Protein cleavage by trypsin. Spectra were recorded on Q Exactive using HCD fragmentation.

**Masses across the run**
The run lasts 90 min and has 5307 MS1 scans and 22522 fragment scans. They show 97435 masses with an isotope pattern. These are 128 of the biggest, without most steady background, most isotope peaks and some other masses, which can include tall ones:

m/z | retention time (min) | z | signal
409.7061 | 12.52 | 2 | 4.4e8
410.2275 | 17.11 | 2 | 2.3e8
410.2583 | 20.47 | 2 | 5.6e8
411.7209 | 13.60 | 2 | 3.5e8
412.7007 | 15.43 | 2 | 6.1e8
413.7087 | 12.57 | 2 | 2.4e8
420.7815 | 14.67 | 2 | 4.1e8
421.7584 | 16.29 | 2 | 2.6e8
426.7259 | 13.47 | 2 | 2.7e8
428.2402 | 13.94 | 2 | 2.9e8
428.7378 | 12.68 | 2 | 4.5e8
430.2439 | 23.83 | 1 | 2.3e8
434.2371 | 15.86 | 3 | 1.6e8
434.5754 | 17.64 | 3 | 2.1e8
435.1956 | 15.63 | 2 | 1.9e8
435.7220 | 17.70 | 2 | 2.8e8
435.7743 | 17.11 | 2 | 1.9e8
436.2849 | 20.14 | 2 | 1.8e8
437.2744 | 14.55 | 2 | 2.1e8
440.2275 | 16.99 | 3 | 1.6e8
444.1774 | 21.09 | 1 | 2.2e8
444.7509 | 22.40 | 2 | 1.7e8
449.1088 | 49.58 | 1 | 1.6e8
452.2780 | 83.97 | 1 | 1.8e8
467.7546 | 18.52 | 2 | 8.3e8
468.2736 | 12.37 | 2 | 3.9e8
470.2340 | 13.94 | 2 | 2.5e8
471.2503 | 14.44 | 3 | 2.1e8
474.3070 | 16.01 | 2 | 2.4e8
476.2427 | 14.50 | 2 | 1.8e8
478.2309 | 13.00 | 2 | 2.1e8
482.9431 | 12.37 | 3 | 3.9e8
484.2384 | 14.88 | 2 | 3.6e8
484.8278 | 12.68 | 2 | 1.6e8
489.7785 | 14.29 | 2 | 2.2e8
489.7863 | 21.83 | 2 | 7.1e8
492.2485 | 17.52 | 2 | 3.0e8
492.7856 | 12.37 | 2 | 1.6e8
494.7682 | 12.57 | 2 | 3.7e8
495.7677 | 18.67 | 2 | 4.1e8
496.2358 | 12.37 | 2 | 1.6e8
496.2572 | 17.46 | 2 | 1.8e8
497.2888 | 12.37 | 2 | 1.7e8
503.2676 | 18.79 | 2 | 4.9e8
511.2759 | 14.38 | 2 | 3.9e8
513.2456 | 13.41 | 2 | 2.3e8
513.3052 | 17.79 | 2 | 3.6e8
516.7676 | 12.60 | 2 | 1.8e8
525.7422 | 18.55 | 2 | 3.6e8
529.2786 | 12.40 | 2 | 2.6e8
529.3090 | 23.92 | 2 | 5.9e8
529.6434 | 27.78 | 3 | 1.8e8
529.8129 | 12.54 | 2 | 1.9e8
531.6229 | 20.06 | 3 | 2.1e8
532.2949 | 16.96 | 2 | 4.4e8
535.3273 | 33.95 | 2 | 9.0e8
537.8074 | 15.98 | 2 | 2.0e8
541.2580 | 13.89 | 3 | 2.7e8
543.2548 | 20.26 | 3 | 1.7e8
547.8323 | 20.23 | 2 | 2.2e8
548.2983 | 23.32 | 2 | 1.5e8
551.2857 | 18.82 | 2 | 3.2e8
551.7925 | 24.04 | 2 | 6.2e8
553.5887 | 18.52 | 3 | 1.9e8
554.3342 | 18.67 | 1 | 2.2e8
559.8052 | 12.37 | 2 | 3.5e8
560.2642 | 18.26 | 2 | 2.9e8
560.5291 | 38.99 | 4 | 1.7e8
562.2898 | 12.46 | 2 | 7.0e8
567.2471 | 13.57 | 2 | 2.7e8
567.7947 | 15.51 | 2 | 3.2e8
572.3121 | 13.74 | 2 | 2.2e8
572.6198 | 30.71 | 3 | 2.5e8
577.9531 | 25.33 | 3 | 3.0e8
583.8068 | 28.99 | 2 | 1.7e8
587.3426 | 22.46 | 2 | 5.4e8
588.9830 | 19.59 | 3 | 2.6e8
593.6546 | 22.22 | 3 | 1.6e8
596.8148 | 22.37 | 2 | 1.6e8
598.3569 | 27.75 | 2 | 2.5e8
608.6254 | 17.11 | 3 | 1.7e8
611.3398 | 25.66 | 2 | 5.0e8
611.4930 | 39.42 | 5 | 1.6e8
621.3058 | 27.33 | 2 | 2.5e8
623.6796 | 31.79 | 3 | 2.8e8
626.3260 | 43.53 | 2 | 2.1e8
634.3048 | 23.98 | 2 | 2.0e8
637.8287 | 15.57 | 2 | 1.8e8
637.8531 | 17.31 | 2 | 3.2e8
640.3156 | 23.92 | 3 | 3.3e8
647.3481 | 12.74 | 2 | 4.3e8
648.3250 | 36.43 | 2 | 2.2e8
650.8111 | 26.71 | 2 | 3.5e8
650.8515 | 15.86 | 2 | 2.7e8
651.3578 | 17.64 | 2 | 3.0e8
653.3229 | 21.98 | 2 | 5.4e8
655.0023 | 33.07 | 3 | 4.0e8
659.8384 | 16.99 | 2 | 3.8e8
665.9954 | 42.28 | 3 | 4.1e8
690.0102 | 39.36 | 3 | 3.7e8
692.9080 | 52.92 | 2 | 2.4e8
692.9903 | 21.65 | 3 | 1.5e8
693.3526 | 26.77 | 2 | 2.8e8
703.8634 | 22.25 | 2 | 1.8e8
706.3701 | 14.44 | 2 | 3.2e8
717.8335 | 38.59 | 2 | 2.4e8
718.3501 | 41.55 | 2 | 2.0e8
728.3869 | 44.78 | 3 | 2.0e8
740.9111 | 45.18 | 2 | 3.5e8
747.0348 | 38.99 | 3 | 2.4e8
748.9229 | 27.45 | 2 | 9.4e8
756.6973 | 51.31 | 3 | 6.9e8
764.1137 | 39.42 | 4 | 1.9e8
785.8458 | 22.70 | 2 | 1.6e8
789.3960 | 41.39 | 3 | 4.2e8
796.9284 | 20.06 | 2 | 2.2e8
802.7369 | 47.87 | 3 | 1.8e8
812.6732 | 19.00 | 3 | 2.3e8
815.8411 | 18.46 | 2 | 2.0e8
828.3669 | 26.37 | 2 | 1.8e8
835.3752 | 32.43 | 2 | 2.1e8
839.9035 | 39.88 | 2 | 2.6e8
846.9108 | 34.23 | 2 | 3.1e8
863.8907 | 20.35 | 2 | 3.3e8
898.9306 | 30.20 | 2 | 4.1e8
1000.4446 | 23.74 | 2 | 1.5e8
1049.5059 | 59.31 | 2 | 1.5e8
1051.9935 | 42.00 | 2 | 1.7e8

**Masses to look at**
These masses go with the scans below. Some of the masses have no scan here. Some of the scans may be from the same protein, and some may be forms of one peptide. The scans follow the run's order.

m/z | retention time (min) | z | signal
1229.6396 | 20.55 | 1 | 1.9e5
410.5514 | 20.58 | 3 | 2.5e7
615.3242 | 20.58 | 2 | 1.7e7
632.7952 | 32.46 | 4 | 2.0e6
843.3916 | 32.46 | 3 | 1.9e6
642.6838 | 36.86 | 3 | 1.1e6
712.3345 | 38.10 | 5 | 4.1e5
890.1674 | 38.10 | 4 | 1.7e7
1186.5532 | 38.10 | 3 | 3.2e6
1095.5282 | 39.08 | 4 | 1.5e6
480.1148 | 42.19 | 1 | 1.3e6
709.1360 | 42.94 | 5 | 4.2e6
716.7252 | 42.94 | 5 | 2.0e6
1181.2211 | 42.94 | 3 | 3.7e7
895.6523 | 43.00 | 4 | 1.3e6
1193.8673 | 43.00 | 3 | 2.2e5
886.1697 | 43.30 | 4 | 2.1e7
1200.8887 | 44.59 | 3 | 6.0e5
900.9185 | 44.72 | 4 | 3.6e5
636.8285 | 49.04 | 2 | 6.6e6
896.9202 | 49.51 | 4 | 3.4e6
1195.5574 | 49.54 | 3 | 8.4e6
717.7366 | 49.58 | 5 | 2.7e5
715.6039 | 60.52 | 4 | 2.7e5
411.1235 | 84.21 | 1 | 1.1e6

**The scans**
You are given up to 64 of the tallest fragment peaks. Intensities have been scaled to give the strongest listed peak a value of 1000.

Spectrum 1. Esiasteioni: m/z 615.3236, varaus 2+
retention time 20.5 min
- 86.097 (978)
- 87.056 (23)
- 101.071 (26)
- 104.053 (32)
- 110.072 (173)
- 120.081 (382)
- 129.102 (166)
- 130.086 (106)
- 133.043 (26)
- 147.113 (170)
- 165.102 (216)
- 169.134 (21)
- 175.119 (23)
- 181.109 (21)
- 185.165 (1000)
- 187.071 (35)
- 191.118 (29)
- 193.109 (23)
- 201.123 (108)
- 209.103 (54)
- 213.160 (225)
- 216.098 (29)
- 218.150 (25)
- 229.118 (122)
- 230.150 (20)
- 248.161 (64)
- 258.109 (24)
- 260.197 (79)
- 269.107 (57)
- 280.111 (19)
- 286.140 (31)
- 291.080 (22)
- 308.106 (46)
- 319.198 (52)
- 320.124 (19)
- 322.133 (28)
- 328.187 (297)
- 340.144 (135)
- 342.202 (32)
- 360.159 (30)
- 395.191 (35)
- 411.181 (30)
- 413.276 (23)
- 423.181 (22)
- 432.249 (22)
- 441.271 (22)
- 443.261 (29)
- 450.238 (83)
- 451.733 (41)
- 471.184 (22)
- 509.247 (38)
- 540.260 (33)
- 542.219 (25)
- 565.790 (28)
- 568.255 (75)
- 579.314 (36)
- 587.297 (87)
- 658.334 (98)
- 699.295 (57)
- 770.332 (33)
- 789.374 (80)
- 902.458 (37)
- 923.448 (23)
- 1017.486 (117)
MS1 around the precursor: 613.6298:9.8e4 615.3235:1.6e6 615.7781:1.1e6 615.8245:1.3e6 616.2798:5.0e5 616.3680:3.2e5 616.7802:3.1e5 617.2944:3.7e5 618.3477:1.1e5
Ions assigned:
147.113	y1 +K
248.161	y2 +T
319.198	y3 +A
450.238	y4 +M
587.297	y5 +H
658.334	y6 +A
789.374	y7 +M
395.191	y7++
902.458	y8 +L
451.733	y8++
1017.486	y9 +D
509.247	y9++
565.790	y10++ +I
213.160	b2 +VI
328.187	b3 +D
441.271	b4 +L
129.102	y1-H2O
130.086	y1-NH3
230.150	y2-H2O
185.165	a2
413.276	a4
181.109	internal-AH-CO
201.123	internal-ID-CO
209.103	internal-AH
229.118	internal-ID
269.107	internal-HM
340.144	internal-MAH
342.202	internal-IDL
360.159	internal-DLM
411.181	internal-AHMA
471.184	internal-MAHM
86.097	imm. L/I
104.053	imm. M
110.072	imm. H
Top hit: VIDLMAHMATK - firm

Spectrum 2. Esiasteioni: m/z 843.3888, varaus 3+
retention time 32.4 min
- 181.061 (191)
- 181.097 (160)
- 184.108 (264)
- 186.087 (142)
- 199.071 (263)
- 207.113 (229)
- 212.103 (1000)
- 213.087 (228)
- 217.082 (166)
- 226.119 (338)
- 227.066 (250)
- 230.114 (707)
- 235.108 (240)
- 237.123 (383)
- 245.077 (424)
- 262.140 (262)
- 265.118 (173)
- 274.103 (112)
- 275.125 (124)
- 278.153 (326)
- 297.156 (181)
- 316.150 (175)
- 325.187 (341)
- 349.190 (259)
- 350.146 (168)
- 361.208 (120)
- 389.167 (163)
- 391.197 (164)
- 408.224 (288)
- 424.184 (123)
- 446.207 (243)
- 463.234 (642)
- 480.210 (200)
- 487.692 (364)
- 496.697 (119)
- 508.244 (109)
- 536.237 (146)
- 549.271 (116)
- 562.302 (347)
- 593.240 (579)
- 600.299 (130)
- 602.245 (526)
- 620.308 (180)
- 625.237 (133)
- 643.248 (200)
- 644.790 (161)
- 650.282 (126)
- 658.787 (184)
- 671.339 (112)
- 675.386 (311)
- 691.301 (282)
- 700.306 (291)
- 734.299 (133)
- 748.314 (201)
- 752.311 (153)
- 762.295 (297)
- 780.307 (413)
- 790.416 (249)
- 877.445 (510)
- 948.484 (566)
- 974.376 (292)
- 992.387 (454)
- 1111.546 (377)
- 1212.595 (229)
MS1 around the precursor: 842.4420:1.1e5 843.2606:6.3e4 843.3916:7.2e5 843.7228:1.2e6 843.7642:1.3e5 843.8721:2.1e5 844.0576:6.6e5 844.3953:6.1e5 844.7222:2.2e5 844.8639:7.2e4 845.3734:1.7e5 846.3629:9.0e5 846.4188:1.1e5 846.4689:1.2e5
Ions assigned:
278.153	y2 +MK
349.190	y3 +A
463.234	y4 +N
562.302	y5 +V
675.386	y6 +L
790.416	y7 +D
877.445	y8 +S
948.484	y9 +A
1111.546	y10 +Y
1212.595	y11 +T
245.077	b2 +ED
643.248	b6
780.307	b7 +H
992.387	b9 +PD
496.697	b9++
602.245	b11++ +PN
658.787	b12++ +L
446.207	y4-NH3
227.066	b2-H2O
625.237	b6-H2O
762.295	b7-H2O
974.376	b9-H2O
487.692	b9-H2O++
593.240	b11-H2O++
700.306	b13-H2O++
217.082	a2
752.311	a7
184.108	internal-PN-CO
186.087	internal-NA
207.113	internal-YA-CO
212.103	internal-PN
213.087	internal-PD
235.108	internal-YA
237.123	internal-TY-CO
265.118	internal-TY
274.103	internal-ASD
275.125	internal-HH
316.150	internal-SDL
325.187	internal-PNL
350.146	internal-HPD
389.167	internal-GGHH
424.184	internal-PDPN
Top hit: EDFGGHHPDPNLTYASDLVNAMK - firm

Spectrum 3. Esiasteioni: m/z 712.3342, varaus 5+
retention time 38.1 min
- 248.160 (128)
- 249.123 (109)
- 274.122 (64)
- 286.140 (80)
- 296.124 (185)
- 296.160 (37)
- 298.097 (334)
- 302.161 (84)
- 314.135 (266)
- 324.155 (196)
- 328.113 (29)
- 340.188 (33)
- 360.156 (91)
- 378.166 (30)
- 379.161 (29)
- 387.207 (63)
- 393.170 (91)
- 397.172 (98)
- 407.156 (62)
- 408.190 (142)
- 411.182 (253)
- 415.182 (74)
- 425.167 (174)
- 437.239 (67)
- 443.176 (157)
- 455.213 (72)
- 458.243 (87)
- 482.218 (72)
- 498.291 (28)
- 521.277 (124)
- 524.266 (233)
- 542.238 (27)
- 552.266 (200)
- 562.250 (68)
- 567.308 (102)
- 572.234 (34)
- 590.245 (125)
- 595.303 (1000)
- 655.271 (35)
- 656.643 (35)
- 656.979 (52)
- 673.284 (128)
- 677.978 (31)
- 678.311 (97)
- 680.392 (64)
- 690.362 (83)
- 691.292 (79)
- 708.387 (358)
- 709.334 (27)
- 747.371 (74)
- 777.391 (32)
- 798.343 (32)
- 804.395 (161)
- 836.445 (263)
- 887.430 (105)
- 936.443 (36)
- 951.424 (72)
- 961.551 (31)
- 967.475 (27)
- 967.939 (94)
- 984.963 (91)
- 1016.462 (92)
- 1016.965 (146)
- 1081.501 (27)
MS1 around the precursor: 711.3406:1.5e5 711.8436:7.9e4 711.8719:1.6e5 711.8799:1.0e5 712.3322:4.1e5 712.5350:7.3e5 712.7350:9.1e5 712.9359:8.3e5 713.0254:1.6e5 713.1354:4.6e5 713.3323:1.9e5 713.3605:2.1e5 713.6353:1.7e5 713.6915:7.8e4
Ions assigned:
248.160	y2 +TK
408.190	y3 +C[Carbamidomethyl]
521.277	y4 +L
747.371	y6 +PE
804.395	y7 +G
951.424	y8 +M[Oxidation]
798.343	y14++
967.939	y17++ +PEL
1016.462	y18++ +P
677.978	y18+++
298.097	b2 +HC[Carbamidomethyl]
411.182	b3 +I
524.266	b4 +L
595.303	b5 +A
708.387	b6 +I
836.445	b7 +Q
887.430	y8-CH4SO
393.170	b3-H2O
458.243	b8-H2O++
567.308	a5
680.392	a6
249.123	internal-FT
274.122	internal-C[Carbamidomethyl]I
296.124	internal-PDT-H2O
296.160	internal-TPP
314.135	internal-PDT
324.155	internal-PPE
340.188	internal-PEL
360.156	internal-TEF-H2O
378.166	internal-TEF
387.207	internal-C[Carbamidomethyl]IL
437.239	internal-PPEL
443.176	internal-PDTE
455.213	internal-PELD
552.266	internal-PPELD
590.245	internal-PDTEF
691.292	internal-PDTEFT
1016.965	y18++ iso1
Top hit: HC[Carbamidomethyl]ILAIQPDTEFTPPELDASSFHM[Oxidation]GPELC[Carbamidomethyl]TK - firm

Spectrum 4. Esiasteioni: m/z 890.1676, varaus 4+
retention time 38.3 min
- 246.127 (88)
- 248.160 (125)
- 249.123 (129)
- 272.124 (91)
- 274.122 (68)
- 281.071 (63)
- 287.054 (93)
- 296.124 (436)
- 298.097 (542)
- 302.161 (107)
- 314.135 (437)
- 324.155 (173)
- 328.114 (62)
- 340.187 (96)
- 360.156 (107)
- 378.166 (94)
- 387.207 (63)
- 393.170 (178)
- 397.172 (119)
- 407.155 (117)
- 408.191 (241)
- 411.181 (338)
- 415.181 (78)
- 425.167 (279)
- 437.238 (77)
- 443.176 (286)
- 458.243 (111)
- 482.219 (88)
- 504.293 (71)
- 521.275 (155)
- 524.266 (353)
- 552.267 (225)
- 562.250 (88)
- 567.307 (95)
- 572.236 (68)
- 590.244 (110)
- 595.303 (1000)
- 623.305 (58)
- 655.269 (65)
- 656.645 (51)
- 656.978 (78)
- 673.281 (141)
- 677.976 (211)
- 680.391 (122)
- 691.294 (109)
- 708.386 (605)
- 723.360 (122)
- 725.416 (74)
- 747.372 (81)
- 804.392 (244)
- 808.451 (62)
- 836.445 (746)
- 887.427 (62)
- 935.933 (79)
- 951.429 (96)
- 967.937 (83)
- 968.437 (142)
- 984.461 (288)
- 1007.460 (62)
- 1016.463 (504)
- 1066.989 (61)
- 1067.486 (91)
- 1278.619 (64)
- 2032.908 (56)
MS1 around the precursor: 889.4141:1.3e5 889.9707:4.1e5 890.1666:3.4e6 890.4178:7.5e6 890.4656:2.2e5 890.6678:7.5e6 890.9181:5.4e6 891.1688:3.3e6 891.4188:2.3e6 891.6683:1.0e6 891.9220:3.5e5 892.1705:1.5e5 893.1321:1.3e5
Same neutral mass as scan 3, in a different charge state and at about the same time. Shared peaks include that scan's y3, y4, y6, y7, y8, y17++, y18++ and y18+++.
Ions assigned:
248.160	y2 +TK
408.191	y3 +C[Carbamidomethyl]
521.275	y4 +L
747.372	y6 +PE
804.392	y7 +G
951.429	y8 +M[Oxidation]
967.937	y17++
1016.463	y18++ +P
677.976	y18+++
1066.989	y19++ +T
298.097	b2 +HC[Carbamidomethyl]
411.181	b3 +I
524.266	b4 +L
595.303	b5 +A
708.386	b6 +I
836.445	b7 +Q
1278.619	b11
887.427	y8-CH4SO
935.933	y17-CH4SO++
984.461	y18-CH4SO++
1007.460	y18-H2O++
393.170	b3-H2O
458.243	b8-H2O++
567.307	a5
680.391	a6
808.451	a7
246.127	internal-C[Carbamidomethyl]I-CO
249.123	internal-FT
274.122	internal-C[Carbamidomethyl]I
296.124	internal-PDT-H2O
314.135	internal-PDT
324.155	internal-PPE
340.187	internal-PEL
360.156	internal-TEF-H2O
378.166	internal-TEF
387.207	internal-C[Carbamidomethyl]IL
437.238	internal-PPEL
443.176	internal-PDTE
552.267	internal-PPELD
590.244	internal-PDTEF
623.305	internal-PPELDA
691.294	internal-PDTEFT
968.437	y17++ iso1
1067.486	y19++ iso1
Top hit: HC[Carbamidomethyl]ILAIQPDTEFTPPELDASSFHM[Oxidation]GPELC[Carbamidomethyl]TK - firm

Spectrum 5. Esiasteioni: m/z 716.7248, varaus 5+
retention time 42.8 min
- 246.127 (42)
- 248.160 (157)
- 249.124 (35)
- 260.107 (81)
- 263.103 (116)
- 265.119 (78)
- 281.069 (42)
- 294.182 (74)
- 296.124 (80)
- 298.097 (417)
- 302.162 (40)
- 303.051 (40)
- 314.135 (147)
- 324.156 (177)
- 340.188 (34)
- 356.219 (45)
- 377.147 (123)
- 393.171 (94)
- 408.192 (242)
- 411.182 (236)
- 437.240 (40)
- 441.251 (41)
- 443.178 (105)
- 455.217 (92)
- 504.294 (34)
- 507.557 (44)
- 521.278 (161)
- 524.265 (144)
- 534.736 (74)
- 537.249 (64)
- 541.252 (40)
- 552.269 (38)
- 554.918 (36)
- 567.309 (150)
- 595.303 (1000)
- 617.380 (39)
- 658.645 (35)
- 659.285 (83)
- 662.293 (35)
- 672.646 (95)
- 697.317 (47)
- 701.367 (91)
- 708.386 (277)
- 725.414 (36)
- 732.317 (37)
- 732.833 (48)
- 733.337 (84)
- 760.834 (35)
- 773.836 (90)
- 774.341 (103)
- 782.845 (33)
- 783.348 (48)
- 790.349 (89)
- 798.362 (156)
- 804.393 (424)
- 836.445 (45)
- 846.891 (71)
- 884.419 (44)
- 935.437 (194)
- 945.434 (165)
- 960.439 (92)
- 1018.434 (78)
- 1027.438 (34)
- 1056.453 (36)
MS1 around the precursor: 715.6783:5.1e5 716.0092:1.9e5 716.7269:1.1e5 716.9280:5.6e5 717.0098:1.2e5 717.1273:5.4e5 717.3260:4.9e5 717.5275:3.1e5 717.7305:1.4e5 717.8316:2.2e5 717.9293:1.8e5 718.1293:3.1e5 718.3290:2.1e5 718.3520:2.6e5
Compared with scan 4, the neutral mass is about 21.95 Da heavier. Shared peaks include that scan's b4, b5, b6, b7, y2, y3, y4 and y7.
Ions assigned:
248.160	y2 +TK
408.192	y3 +C[Carbamidomethyl]
521.278	y4 +L
804.393	y7 +GPE
935.437	y8 +M
697.317	y12++
732.833	y13++ +A
790.349	y14++ +D
846.891	y15++ +L
672.646	y18+++ +PPE
798.362	y21+++ +EFT
298.097	b2 +HC[Carbamidomethyl]
411.182	b3 +I
524.265	b4 +L
595.303	b5 +A
708.386	b6 +I
836.445	b7 +Q
732.317	b12++
782.845	b13++ +T
393.171	b3-H2O
534.736	b9-H2O++
773.836	b13-H2O++
567.309	a5
249.124	internal-FT
324.156	internal-PPE
340.188	internal-PEL
437.240	internal-PPEL
455.217	internal-PELD
552.269	internal-PPELD
733.337	y13++ iso1
774.341	b13-H2O++ iso1
783.348	b13++ iso1
Top hit: HC[Carbamidomethyl]ILAIQPDTEFTPPELDASSFHMGPELC[Carbamidomethyl]TK plus a calcium ion in place of two protons (+37.947 Da), site not determined - good

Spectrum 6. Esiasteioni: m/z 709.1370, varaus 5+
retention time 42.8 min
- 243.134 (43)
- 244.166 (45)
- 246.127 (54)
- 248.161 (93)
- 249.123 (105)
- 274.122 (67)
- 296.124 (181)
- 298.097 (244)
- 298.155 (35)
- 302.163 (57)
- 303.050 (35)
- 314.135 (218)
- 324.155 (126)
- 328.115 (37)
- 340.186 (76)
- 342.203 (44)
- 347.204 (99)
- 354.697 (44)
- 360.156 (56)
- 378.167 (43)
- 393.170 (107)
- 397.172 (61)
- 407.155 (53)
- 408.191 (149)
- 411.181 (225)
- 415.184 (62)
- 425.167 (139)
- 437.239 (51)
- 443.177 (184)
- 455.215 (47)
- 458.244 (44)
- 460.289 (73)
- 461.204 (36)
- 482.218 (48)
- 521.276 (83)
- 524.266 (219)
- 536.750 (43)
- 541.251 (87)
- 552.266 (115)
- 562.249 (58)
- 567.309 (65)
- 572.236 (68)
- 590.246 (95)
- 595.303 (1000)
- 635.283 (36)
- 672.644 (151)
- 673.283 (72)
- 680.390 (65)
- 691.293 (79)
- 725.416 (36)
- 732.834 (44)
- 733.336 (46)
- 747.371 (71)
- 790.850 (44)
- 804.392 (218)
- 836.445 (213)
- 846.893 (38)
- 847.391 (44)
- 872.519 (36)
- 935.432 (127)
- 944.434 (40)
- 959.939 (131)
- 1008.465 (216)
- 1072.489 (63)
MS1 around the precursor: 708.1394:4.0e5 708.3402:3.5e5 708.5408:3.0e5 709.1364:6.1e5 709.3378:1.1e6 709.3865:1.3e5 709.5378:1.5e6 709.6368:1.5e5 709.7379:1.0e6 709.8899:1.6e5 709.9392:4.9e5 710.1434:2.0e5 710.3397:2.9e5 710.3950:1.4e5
Relative to scan 3, this peptide measures about 15.99 Da lighter. The peaks in common include that scan's b4, b5, b7, y2, y3, y4, y6 and y7. Shifted by that mass, divided by the ion's charge: scan 3's y8 to 935.432, y17++ to 959.939, y18++ to 1008.465, y18+++ to 672.644.
Ions assigned:
248.161	y2 +TK
408.191	y3 +C[Carbamidomethyl]
521.276	y4 +L
747.371	y6 +PE
804.392	y7 +G
935.432	y8 +M
1072.489	y9 +H
536.750	y9++
732.834	y13++
846.893	y15++ +LD
959.939	y17++ +PE
1008.465	y18++ +P
672.644	y18+++
298.097	b2 +HC[Carbamidomethyl]
411.181	b3 +I
524.266	b4 +L
595.303	b5 +A
298.155	b5++
354.697	b6++ +I
836.445	b7 +Q
393.170	b3-H2O
458.244	b8-H2O++
567.309	a5
243.134	internal-EL
246.127	internal-C[Carbamidomethyl]I-CO
249.123	internal-FT
274.122	internal-C[Carbamidomethyl]I
296.124	internal-PDT-H2O
314.135	internal-PDT
324.155	internal-PPE
340.186	internal-PEL
360.156	internal-TEF-H2O
378.167	internal-TEF
437.239	internal-PPEL
443.177	internal-PDTE
455.215	internal-PELD
552.266	internal-PPELD
590.246	internal-PDTEF
691.293	internal-PDTEFT
733.336	y13++ iso1
847.391	y15++ iso1
Top hit: HC[Carbamidomethyl]ILAIQPDTEFTPPELDASSFHMGPELC[Carbamidomethyl]TK - firm

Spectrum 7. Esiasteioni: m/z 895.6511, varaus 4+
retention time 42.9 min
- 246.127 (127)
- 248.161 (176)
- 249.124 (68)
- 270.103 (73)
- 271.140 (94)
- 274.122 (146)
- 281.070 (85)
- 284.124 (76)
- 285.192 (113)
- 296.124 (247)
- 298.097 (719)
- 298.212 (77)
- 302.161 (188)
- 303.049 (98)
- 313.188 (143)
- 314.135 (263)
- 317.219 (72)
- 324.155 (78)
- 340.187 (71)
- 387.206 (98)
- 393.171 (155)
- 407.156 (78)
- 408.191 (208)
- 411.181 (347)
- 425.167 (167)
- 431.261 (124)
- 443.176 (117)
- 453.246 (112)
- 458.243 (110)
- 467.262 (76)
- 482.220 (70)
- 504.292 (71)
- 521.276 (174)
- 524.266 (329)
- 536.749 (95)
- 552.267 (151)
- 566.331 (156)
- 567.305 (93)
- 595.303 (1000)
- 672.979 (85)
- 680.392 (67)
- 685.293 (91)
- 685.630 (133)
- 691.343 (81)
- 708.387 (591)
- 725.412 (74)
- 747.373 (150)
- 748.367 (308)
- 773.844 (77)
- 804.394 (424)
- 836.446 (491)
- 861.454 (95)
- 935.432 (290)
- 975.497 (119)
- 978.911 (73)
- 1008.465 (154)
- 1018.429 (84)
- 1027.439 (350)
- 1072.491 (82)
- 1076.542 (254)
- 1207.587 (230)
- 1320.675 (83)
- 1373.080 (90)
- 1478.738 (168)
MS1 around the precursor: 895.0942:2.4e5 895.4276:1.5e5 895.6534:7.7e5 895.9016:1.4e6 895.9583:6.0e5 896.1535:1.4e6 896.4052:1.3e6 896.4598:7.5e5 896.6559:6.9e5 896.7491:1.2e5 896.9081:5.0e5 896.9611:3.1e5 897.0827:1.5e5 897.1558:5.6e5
Same neutral mass as scan 5, at another charge and at about the same time. A modification may sit on another residue here, which would move the fragments between the two sites. The peaks in common include that scan's b5, b6, b7, y2, y3, y4, y7 and y8.
Ions assigned:
248.161	y2 +TK
408.191	y3 +C[Carbamidomethyl]
521.276	y4 +L
747.373	y6 +PE
804.394	y7 +G
935.432	y8 +M
1072.491	y9 +H
536.749	y9++
978.911	y17++
1027.439	y18++ +P
685.293	y18+++
298.097	b2 +HC[Carbamidomethyl]
411.181	b3 +I
524.266	b4 +L
595.303	b5 +A
708.387	b6 +I
836.446	b7 +Q
1018.429	y18-H2O++
393.171	b3-H2O
458.243	b8-H2O++
270.103	a2
567.305	a5
680.392	a6
246.127	internal-C[Carbamidomethyl]I-CO
249.124	internal-FT
274.122	internal-C[Carbamidomethyl]I
284.124	internal-GPE
296.124	internal-PDT-H2O
298.212	internal-ILA
313.188	internal-AIQ
314.135	internal-PDT
340.187	internal-PEL
387.206	internal-C[Carbamidomethyl]IL
443.176	internal-PDTE
685.630	y18+++ iso1
Top hit: HC[Carbamidomethyl]ILAIQPDTEFTPPELDASSFHMGPELC[Carbamidomethyl]TK with a calcium ion in place of two protons (+37.947 Da); the site is not settled - good

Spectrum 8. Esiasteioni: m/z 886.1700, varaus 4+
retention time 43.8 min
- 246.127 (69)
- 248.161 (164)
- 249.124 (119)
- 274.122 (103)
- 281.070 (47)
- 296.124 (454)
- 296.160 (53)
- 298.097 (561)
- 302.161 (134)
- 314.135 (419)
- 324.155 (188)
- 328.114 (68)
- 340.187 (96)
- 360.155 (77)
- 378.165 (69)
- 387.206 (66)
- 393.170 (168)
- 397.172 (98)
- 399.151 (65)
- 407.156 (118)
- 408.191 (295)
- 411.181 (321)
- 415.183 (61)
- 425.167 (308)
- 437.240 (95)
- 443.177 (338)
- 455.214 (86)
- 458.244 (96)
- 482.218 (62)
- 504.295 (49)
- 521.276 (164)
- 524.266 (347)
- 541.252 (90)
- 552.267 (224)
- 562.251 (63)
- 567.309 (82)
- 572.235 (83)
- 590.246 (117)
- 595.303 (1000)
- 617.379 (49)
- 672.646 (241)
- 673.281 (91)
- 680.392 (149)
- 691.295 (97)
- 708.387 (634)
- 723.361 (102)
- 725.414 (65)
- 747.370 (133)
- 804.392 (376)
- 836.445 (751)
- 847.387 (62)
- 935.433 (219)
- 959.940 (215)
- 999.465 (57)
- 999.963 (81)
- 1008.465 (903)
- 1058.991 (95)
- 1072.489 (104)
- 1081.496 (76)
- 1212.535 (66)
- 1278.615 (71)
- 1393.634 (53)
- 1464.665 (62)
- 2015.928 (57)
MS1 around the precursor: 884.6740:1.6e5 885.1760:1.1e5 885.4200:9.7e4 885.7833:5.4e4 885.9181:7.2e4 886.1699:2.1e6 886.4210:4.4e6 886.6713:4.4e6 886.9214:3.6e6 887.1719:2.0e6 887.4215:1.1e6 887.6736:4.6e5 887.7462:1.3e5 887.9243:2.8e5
Same neutral mass as scan 6, in a different charge state. The peaks in common include scan 6's y4, y6, y7, y8, y9, y17++, y18++ and y18+++.
Ions assigned:
248.161	y2 +TK
408.191	y3 +C[Carbamidomethyl]
521.276	y4 +L
747.370	y6 +PE
804.392	y7 +G
935.433	y8 +M
1072.489	y9 +H
1393.634	y12 +SSF
1464.665	y13 +A
959.940	y17++
2015.928	y18 +P
1008.465	y18++
672.646	y18+++
1058.991	y19++ +T
298.097	b2 +HC[Carbamidomethyl]
411.181	b3 +I
524.266	b4 +L
595.303	b5 +A
708.387	b6 +I
836.445	b7 +Q
1278.615	b11
999.465	y18-H2O++
393.170	b3-H2O
458.244	b8-H2O++
567.309	a5
680.392	a6
246.127	internal-C[Carbamidomethyl]I-CO
249.124	internal-FT
274.122	internal-C[Carbamidomethyl]I
296.124	internal-PDT-H2O
296.160	internal-TPP
314.135	internal-PDT
324.155	internal-PPE
340.187	internal-PEL
360.155	internal-TEF-H2O
378.165	internal-TEF
387.206	internal-C[Carbamidomethyl]IL
437.240	internal-PPEL
443.177	internal-PDTE
455.214	internal-PELD
552.267	internal-PPELD
590.246	internal-PDTEF
691.295	internal-PDTEFT
999.963	y18-H2O++ iso1
Top hit: HC[Carbamidomethyl]ILAIQPDTEFTPPELDASSFHMGPELC[Carbamidomethyl]TK - firm

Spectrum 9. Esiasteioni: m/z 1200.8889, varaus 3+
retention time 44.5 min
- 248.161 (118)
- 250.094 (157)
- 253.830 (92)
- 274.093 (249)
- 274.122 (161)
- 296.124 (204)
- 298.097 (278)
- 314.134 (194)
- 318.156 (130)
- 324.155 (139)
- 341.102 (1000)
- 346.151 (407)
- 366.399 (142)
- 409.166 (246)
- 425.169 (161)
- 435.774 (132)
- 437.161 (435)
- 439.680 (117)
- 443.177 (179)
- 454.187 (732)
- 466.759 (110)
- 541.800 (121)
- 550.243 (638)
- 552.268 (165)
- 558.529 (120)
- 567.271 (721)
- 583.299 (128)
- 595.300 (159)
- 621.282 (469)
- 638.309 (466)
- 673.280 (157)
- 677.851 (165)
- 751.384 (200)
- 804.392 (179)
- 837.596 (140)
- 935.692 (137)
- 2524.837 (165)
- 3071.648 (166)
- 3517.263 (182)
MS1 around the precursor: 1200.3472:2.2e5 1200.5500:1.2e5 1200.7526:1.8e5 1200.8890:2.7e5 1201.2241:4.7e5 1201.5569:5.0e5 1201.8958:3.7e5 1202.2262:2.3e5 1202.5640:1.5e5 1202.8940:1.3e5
Ions assigned:
248.161	y2 +TK
804.392	y7
341.102	b2 +[Carbamyl]-HC[Carbamidomethyl]
454.187	b3 +I
567.271	b4 +L
638.309	b5 +A
296.124	internal-PDT-H2O
314.134	internal-PDT
324.155	internal-PPE
443.177	internal-PDTE
552.268	internal-PPELD
Top hit: [Carbamyl]-HC[Carbamidomethyl]ILAIQPDTEFTPPELDASSFHM[Oxidation]GPELC[Carbamidomethyl]TK - tentative

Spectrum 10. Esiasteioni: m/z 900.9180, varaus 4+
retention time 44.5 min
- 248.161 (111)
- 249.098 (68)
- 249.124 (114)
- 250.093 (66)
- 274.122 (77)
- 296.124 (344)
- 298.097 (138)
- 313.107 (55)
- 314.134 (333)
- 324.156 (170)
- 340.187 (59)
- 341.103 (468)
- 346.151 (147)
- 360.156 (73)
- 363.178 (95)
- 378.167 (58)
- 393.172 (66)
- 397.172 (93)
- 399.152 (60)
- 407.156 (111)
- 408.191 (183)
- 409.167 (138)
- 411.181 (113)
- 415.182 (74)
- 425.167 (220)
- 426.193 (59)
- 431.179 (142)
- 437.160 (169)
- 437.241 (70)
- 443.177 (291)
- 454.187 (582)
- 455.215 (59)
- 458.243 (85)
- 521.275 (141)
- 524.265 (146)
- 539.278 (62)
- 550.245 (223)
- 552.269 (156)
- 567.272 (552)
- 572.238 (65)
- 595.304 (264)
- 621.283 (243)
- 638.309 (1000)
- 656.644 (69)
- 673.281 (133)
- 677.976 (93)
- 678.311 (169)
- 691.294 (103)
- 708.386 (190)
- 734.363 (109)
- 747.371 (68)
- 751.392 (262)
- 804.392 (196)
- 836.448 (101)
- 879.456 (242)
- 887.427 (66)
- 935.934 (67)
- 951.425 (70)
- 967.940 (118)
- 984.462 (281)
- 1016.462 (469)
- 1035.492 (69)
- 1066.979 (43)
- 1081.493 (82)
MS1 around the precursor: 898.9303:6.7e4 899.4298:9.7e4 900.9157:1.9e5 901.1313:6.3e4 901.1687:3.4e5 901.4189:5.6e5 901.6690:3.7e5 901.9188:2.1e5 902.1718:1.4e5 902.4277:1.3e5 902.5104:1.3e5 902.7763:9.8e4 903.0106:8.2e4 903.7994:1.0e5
Compared with scan 4, this peptide measures about 43.00 Da heavier. Shared peaks include that scan's y4, y6, y7, y8, y17++, y18++, y18+++ and y19++. Shifted by that mass: scan 4's b2 to 341.103, b3 to 454.187, b4 to 567.272, b5 to 638.309, b6 to 751.392.
Ions assigned:
248.161	y2 +TK
408.191	y3 +C[Carbamidomethyl]
521.275	y4 +L
747.371	y6 +PE
804.392	y7 +G
951.425	y8 +M[Oxidation]
967.940	y17++
1016.462	y18++ +P
677.976	y18+++
1066.979	y19++ +T
341.103	b2 +[Carbamyl]-HC[Carbamidomethyl]
454.187	b3 +I
567.272	b4 +L
638.309	b5 +A
751.392	b6 +I
879.456	b7 +Q
887.427	y8-CH4SO
935.934	y17-CH4SO++
984.462	y18-CH4SO++
313.107	a2
426.193	a3
539.278	a4
249.124	internal-FT
274.122	internal-C[Carbamidomethyl]I
296.124	internal-PDT-H2O
314.134	internal-PDT
324.156	internal-PPE
340.187	internal-PEL
360.156	internal-TEF-H2O
378.167	internal-TEF
437.241	internal-PPEL
443.177	internal-PDTE
455.215	internal-PELD
458.243	internal-C[Carbamidomethyl]ILA
552.269	internal-PPELD
691.294	internal-PDTEFT
678.311	y18+++ iso1
Top hit: [Carbamyl]-HC[Carbamidomethyl]ILAIQPDTEFTPPELDASSFHM[Oxidation]GPELC[Carbamidomethyl]TK - good

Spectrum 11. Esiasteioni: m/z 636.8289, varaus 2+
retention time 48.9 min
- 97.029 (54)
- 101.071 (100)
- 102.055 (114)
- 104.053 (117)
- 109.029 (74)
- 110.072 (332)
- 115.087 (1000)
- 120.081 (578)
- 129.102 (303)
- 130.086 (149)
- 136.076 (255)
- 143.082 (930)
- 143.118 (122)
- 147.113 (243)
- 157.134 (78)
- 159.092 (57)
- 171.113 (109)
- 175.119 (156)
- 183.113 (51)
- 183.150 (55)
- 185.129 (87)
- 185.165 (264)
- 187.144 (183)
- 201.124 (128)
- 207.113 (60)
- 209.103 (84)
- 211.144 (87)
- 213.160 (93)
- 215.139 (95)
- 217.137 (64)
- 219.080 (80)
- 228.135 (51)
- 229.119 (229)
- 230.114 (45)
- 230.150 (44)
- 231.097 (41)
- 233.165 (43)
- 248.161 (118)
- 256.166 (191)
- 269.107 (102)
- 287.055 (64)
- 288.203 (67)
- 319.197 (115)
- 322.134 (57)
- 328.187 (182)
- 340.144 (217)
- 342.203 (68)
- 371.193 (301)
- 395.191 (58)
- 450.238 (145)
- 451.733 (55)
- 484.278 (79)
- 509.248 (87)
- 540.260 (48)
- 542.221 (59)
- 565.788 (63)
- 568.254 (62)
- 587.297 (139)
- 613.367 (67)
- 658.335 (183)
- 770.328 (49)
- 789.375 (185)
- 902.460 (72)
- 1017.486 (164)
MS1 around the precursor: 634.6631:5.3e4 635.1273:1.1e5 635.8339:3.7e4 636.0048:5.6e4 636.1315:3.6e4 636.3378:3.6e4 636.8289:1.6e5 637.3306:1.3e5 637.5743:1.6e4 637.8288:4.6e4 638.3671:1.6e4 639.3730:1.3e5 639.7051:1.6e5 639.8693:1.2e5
Relative to scan 1, the neutral mass is about 43.01 Da heavier. The peaks in common include scan 1's y6, y7, y7++, y8, y8++, y9, y9++ and y10++. Moved by the same mass: that scan's b2 to 256.166, b3 to 371.193, b4 to 484.278.
Ions assigned:
147.113	y1 +K
248.161	y2 +T
319.197	y3 +A
450.238	y4 +M
587.297	y5 +H
658.335	y6 +A
789.375	y7 +M
395.191	y7++
902.460	y8 +L
451.733	y8++
1017.486	y9 +D
509.248	y9++
565.788	y10++ +I
143.082	b1 +[Carbamyl]-V
256.166	b2 +I
371.193	b3 +D
484.278	b4 +L
129.102	y1-H2O
130.086	y1-NH3
230.150	y2-H2O
115.087	a1
201.124	internal-ID-CO
209.103	internal-AH
229.119	internal-ID
269.107	internal-HM
340.144	internal-MAH
342.203	internal-IDL
104.053	imm. M
110.072	imm. H
Top hit: [Carbamyl]-VIDLMAHMATK - good

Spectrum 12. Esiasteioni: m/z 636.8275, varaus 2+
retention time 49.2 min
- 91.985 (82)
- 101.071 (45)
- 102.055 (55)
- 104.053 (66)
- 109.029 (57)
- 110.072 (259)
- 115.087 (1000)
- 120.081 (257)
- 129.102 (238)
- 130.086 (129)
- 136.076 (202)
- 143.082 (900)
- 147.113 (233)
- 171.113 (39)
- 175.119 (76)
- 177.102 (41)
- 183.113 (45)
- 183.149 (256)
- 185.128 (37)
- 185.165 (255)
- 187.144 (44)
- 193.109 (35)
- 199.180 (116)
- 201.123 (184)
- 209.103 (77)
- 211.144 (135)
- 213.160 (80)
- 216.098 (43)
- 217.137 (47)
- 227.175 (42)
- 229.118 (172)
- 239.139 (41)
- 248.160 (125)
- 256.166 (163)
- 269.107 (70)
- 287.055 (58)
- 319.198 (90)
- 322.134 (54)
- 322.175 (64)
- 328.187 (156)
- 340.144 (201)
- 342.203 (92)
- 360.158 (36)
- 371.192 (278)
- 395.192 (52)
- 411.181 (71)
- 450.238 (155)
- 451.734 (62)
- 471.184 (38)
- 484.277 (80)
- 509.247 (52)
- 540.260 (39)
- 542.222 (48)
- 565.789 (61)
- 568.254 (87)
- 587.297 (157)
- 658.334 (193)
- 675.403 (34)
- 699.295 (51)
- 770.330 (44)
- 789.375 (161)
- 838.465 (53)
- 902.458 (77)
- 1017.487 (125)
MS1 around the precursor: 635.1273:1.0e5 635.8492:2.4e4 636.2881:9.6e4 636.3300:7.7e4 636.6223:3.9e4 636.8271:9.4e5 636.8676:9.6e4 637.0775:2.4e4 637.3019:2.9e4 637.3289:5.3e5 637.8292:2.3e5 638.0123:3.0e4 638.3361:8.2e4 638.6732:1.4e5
Same precursor as scan 11 and at about the same time. Shared peaks include scan 11's y6, y7, y7++, y8, y8++, y9, y9++ and y10++.
Ions assigned:
147.113	y1 +K
248.160	y2 +T
319.198	y3 +A
450.238	y4 +M
587.297	y5 +H
658.334	y6 +A
789.375	y7 +M
395.192	y7++
902.458	y8 +L
451.734	y8++
1017.487	y9 +D
509.247	y9++
565.789	y10++ +I
143.082	b1 +[Carbamyl]-V
256.166	b2 +I
371.192	b3 +D
484.277	b4 +L
129.102	y1-H2O
130.086	y1-NH3
115.087	a1
201.123	internal-ID-CO
209.103	internal-AH
229.118	internal-ID
269.107	internal-HM
340.144	internal-MAH
342.203	internal-IDL
360.158	internal-DLM
411.181	internal-AHMA
471.184	internal-MAHM
104.053	imm. M
110.072	imm. H
Top hit: [Carbamyl]-VIDLMAHMATK - good

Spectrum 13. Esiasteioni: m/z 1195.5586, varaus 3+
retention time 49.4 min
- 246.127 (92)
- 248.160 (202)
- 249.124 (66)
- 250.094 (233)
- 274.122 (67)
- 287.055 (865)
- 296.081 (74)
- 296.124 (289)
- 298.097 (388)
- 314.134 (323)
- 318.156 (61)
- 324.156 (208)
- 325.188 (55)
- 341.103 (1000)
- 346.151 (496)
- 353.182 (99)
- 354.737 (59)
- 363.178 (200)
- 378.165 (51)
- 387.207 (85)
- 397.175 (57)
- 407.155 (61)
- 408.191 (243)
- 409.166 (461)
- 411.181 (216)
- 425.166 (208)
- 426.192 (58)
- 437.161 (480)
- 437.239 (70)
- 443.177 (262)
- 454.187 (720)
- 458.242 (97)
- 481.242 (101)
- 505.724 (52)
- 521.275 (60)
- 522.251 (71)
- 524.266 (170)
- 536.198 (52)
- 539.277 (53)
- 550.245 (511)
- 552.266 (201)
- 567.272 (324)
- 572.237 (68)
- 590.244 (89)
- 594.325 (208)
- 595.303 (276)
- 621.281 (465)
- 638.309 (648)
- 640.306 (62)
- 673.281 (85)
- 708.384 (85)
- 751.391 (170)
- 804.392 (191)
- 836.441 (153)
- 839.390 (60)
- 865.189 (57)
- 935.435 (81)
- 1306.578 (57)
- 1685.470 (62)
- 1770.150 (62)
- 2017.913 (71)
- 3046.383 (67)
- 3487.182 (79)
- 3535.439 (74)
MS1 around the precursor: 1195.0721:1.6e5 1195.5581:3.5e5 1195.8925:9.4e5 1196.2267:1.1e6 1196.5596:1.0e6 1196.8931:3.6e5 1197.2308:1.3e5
Ions assigned:
248.160	y2 +TK
408.191	y3 +C[Carbamidomethyl]
521.275	y4 +L
804.392	y7 +GPE
935.435	y8 +M
341.103	b2 +[Carbamyl]-HC[Carbamidomethyl]
454.187	b3 +I
567.272	b4 +L
638.309	b5 +A
751.391	b6 +I
3046.383	b27-H2O
426.192	a3
539.277	a4
296.124	internal-PDT-H2O
314.134	internal-PDT
324.156	internal-PPE
378.165	internal-TEF
387.207	internal-C[Carbamidomethyl]IL
437.239	internal-PPEL
443.177	internal-PDTE
458.242	internal-C[Carbamidomethyl]ILA
552.266	internal-PPELD
590.244	internal-PDTEF
Top hit: [Carbamyl]-HC[Carbamidomethyl]ILAIQPDTEFTPPELDASSFHMGPELC[Carbamidomethyl]TK - tentative

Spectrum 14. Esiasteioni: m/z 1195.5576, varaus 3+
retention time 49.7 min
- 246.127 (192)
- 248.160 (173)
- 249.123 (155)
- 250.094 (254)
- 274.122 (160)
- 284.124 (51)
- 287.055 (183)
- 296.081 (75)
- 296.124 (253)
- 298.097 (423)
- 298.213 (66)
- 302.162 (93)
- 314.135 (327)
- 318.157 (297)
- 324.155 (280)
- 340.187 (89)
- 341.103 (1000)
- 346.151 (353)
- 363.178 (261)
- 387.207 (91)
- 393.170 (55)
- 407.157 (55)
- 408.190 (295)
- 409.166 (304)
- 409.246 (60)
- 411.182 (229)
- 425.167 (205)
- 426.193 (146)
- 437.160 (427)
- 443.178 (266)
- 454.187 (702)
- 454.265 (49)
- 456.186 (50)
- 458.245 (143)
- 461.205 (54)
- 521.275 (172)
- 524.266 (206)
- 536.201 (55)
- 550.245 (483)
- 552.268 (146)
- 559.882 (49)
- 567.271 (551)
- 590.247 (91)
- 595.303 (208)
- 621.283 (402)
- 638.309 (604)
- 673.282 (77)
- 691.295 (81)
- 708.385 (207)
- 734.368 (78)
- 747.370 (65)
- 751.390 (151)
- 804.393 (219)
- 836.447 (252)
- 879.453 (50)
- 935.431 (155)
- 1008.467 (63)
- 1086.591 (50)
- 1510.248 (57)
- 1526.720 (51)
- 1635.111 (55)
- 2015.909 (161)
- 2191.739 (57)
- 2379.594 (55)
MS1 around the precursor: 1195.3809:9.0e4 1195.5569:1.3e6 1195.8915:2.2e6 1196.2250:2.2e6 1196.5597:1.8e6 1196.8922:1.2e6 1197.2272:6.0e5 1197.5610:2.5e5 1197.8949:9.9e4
Ions assigned:
248.160	y2 +TK
408.190	y3 +C[Carbamidomethyl]
521.275	y4 +L
747.370	y6 +PE
804.393	y7 +G
935.431	y8 +M
2015.909	y18
1008.467	y18++
341.103	b2 +[Carbamyl]-HC[Carbamidomethyl]
454.187	b3 +I
567.271	b4 +L
638.309	b5 +A
751.390	b6 +I
879.453	b7 +Q
426.193	a3
284.124	internal-GPE
296.124	internal-PDT-H2O
298.213	internal-ILA
314.135	internal-PDT
324.155	internal-PPE
340.187	internal-PEL
387.207	internal-C[Carbamidomethyl]IL
443.178	internal-PDTE
458.245	internal-C[Carbamidomethyl]ILA
552.268	internal-PPELD
590.247	internal-PDTEF
691.295	internal-PDTEFT
Top hit: [Carbamyl]-HC[Carbamidomethyl]ILAIQPDTEFTPPELDASSFHMGPELC[Carbamidomethyl]TK - tentative

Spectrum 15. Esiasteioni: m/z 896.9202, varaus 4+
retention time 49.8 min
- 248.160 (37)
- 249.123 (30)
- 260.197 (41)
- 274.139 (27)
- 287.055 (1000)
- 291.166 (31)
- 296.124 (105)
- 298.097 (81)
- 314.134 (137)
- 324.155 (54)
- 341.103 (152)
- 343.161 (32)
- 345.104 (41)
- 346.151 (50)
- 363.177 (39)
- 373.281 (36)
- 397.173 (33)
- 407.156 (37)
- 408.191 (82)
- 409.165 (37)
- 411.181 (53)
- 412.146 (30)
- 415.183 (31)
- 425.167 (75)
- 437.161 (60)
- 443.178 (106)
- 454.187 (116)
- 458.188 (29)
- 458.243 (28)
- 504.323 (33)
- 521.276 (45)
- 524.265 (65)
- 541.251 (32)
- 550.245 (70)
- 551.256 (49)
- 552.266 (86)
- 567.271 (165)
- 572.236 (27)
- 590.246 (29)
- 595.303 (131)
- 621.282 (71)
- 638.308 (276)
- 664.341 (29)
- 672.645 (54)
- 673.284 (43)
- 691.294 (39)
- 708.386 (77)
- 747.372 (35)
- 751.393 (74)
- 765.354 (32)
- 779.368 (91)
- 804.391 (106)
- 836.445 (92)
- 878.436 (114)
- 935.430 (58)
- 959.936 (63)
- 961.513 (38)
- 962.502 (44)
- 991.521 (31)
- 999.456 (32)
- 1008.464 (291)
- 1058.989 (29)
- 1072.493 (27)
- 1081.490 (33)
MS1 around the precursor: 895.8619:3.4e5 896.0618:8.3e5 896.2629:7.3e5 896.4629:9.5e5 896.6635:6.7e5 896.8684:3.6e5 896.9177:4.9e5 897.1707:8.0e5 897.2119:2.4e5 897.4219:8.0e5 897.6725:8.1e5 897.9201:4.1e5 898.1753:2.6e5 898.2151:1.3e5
Against scan 10, the neutral mass is about 15.99 Da lighter. Shared peaks include that scan's b4, b5, b6, y2, y3, y4, y6 and y7. Shifted by that mass, divided by the ion's charge: scan 10's y8 to 935.430, y17++ to 959.936, y18++ to 1008.464, y18+++ to 672.645, y19++ to 1058.989.
Ions assigned:
248.160	y2 +TK
408.191	y3 +C[Carbamidomethyl]
521.276	y4 +L
747.372	y6 +PE
804.391	y7 +G
935.430	y8 +M
1072.493	y9 +H
959.936	y17++
1008.464	y18++ +P
672.645	y18+++
1058.989	y19++ +T
341.103	b2 +[Carbamyl]-HC[Carbamidomethyl]
454.187	b3 +I
567.271	b4 +L
638.308	b5 +A
751.393	b6 +I
999.456	y18-H2O++
296.124	internal-PDT-H2O
314.134	internal-PDT
324.155	internal-PPE
443.178	internal-PDTE
458.243	internal-C[Carbamidomethyl]ILA
552.266	internal-PPELD
590.246	internal-PDTEF
691.294	internal-PDTEFT
Top hit: [Carbamyl]-HC[Carbamidomethyl]ILAIQPDTEFTPPELDASSFHMGPELC[Carbamidomethyl]TK - good

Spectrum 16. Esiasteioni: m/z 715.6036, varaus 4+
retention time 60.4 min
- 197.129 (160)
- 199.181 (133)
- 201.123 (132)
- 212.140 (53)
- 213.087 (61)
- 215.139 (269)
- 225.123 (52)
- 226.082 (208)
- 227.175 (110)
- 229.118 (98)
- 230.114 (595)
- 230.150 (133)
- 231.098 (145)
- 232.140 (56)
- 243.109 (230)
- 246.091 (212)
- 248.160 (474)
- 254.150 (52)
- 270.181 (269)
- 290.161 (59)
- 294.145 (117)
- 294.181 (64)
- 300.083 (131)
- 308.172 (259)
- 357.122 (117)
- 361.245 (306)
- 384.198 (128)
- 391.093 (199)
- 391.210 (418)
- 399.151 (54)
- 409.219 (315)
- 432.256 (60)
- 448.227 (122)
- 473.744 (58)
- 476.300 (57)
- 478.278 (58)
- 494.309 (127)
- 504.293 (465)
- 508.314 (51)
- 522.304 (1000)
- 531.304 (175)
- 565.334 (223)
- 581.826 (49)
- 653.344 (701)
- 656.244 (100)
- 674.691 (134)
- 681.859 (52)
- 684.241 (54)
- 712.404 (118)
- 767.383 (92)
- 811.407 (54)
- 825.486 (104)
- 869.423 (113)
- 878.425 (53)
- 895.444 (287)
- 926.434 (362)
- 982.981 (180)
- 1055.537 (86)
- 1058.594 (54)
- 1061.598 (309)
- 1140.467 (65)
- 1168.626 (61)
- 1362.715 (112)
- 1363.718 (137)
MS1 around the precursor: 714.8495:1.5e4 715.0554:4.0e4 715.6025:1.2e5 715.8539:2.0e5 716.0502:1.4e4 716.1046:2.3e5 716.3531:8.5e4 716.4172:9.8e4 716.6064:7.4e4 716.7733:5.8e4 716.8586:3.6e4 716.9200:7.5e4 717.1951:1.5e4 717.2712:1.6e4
Ions assigned:
248.160	y2 +TK
361.245	y3 +L
508.314	y4 +F
565.334	y5 +G
712.404	y6 +F
825.486	y7 +L
1055.537	y9 +DD
1168.626	y10 +L
1362.715	y12 +GH
681.859	y12++
811.407	y14++ +C[Carbamidomethyl]V
926.434	y16++ +DD
982.981	y17++ +I
308.172	b3 +HGI
409.219	b4 +T
522.304	b5 +I
653.344	b6 +M
767.383	b7 +N
384.198	b7++
895.444	b8 +Q
448.227	b8++
230.150	y2-H2O
290.161	b3-H2O
391.210	b4-H2O
504.293	b5-H2O
878.425	b8-NH3
494.309	a5
197.129	internal-IT-H2O
201.123	internal-ID-CO
215.139	internal-IT
229.118	internal-ID
243.109	internal-NQ
246.091	internal-MN
391.093	internal-DDC[Carbamidomethyl]
1363.718	y12 iso1
Top hit: HGITIMNQIDDC[Carbamidomethyl]VGHLDDLFGFLTK - firm

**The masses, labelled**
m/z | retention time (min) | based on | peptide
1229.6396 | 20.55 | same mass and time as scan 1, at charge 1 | VIDLMAHMATK
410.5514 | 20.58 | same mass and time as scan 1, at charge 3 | VIDLMAHMATK
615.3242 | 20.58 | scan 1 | VIDLMAHMATK
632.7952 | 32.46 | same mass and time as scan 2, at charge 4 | EDFGGHHPDPNLTYASDLVNAMK
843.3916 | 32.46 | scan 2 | EDFGGHHPDPNLTYASDLVNAMK
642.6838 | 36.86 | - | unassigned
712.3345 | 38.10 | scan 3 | HC[Carbamidomethyl]ILAIQPDTEFTPPELDASSFHM[Oxidation]GPELC[Carbamidomethyl]TK
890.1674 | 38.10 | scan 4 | HC[Carbamidomethyl]ILAIQPDTEFTPPELDASSFHM[Oxidation]GPELC[Carbamidomethyl]TK
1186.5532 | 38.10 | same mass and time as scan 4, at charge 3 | HC[Carbamidomethyl]ILAIQPDTEFTPPELDASSFHM[Oxidation]GPELC[Carbamidomethyl]TK
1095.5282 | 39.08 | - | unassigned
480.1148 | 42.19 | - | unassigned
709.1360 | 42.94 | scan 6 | HC[Carbamidomethyl]ILAIQPDTEFTPPELDASSFHMGPELC[Carbamidomethyl]TK
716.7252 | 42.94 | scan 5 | HC[Carbamidomethyl]ILAIQPDTEFTPPELDASSFHMGPELC[Carbamidomethyl]TK + a calcium ion in place of two protons (+37.947 Da) (site open)
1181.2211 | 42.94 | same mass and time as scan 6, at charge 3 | HC[Carbamidomethyl]ILAIQPDTEFTPPELDASSFHMGPELC[Carbamidomethyl]TK
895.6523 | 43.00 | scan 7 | HC[Carbamidomethyl]ILAIQPDTEFTPPELDASSFHMGPELC[Carbamidomethyl]TK and a calcium ion in place of two protons (+37.947 Da), position not fixed by the fragments
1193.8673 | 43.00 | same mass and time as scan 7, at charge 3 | HC[Carbamidomethyl]ILAIQPDTEFTPPELDASSFHMGPELC[Carbamidomethyl]TK with a calcium ion in place of two protons (+37.947 Da); the site is not settled
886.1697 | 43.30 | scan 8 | HC[Carbamidomethyl]ILAIQPDTEFTPPELDASSFHMGPELC[Carbamidomethyl]TK
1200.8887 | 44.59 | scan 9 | [Carbamyl]-HC[Carbamidomethyl]ILAIQPDTEFTPPELDASSFHM[Oxidation]GPELC[Carbamidomethyl]TK (only a guess)
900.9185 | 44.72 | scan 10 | [Carbamyl]-HC[Carbamidomethyl]ILAIQPDTEFTPPELDASSFHM[Oxidation]GPELC[Carbamidomethyl]TK
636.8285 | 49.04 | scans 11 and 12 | [Carbamyl]-VIDLMAHMATK
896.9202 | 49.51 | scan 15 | [Carbamyl]-HC[Carbamidomethyl]ILAIQPDTEFTPPELDASSFHMGPELC[Carbamidomethyl]TK
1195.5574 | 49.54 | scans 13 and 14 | [Carbamyl]-HC[Carbamidomethyl]ILAIQPDTEFTPPELDASSFHMGPELC[Carbamidomethyl]TK (only a guess)
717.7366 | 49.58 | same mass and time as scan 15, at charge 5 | [Carbamyl]-HC[Carbamidomethyl]ILAIQPDTEFTPPELDASSFHMGPELC[Carbamidomethyl]TK
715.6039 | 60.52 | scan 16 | HGITIMNQIDDC[Carbamidomethyl]VGHLDDLFGFLTK
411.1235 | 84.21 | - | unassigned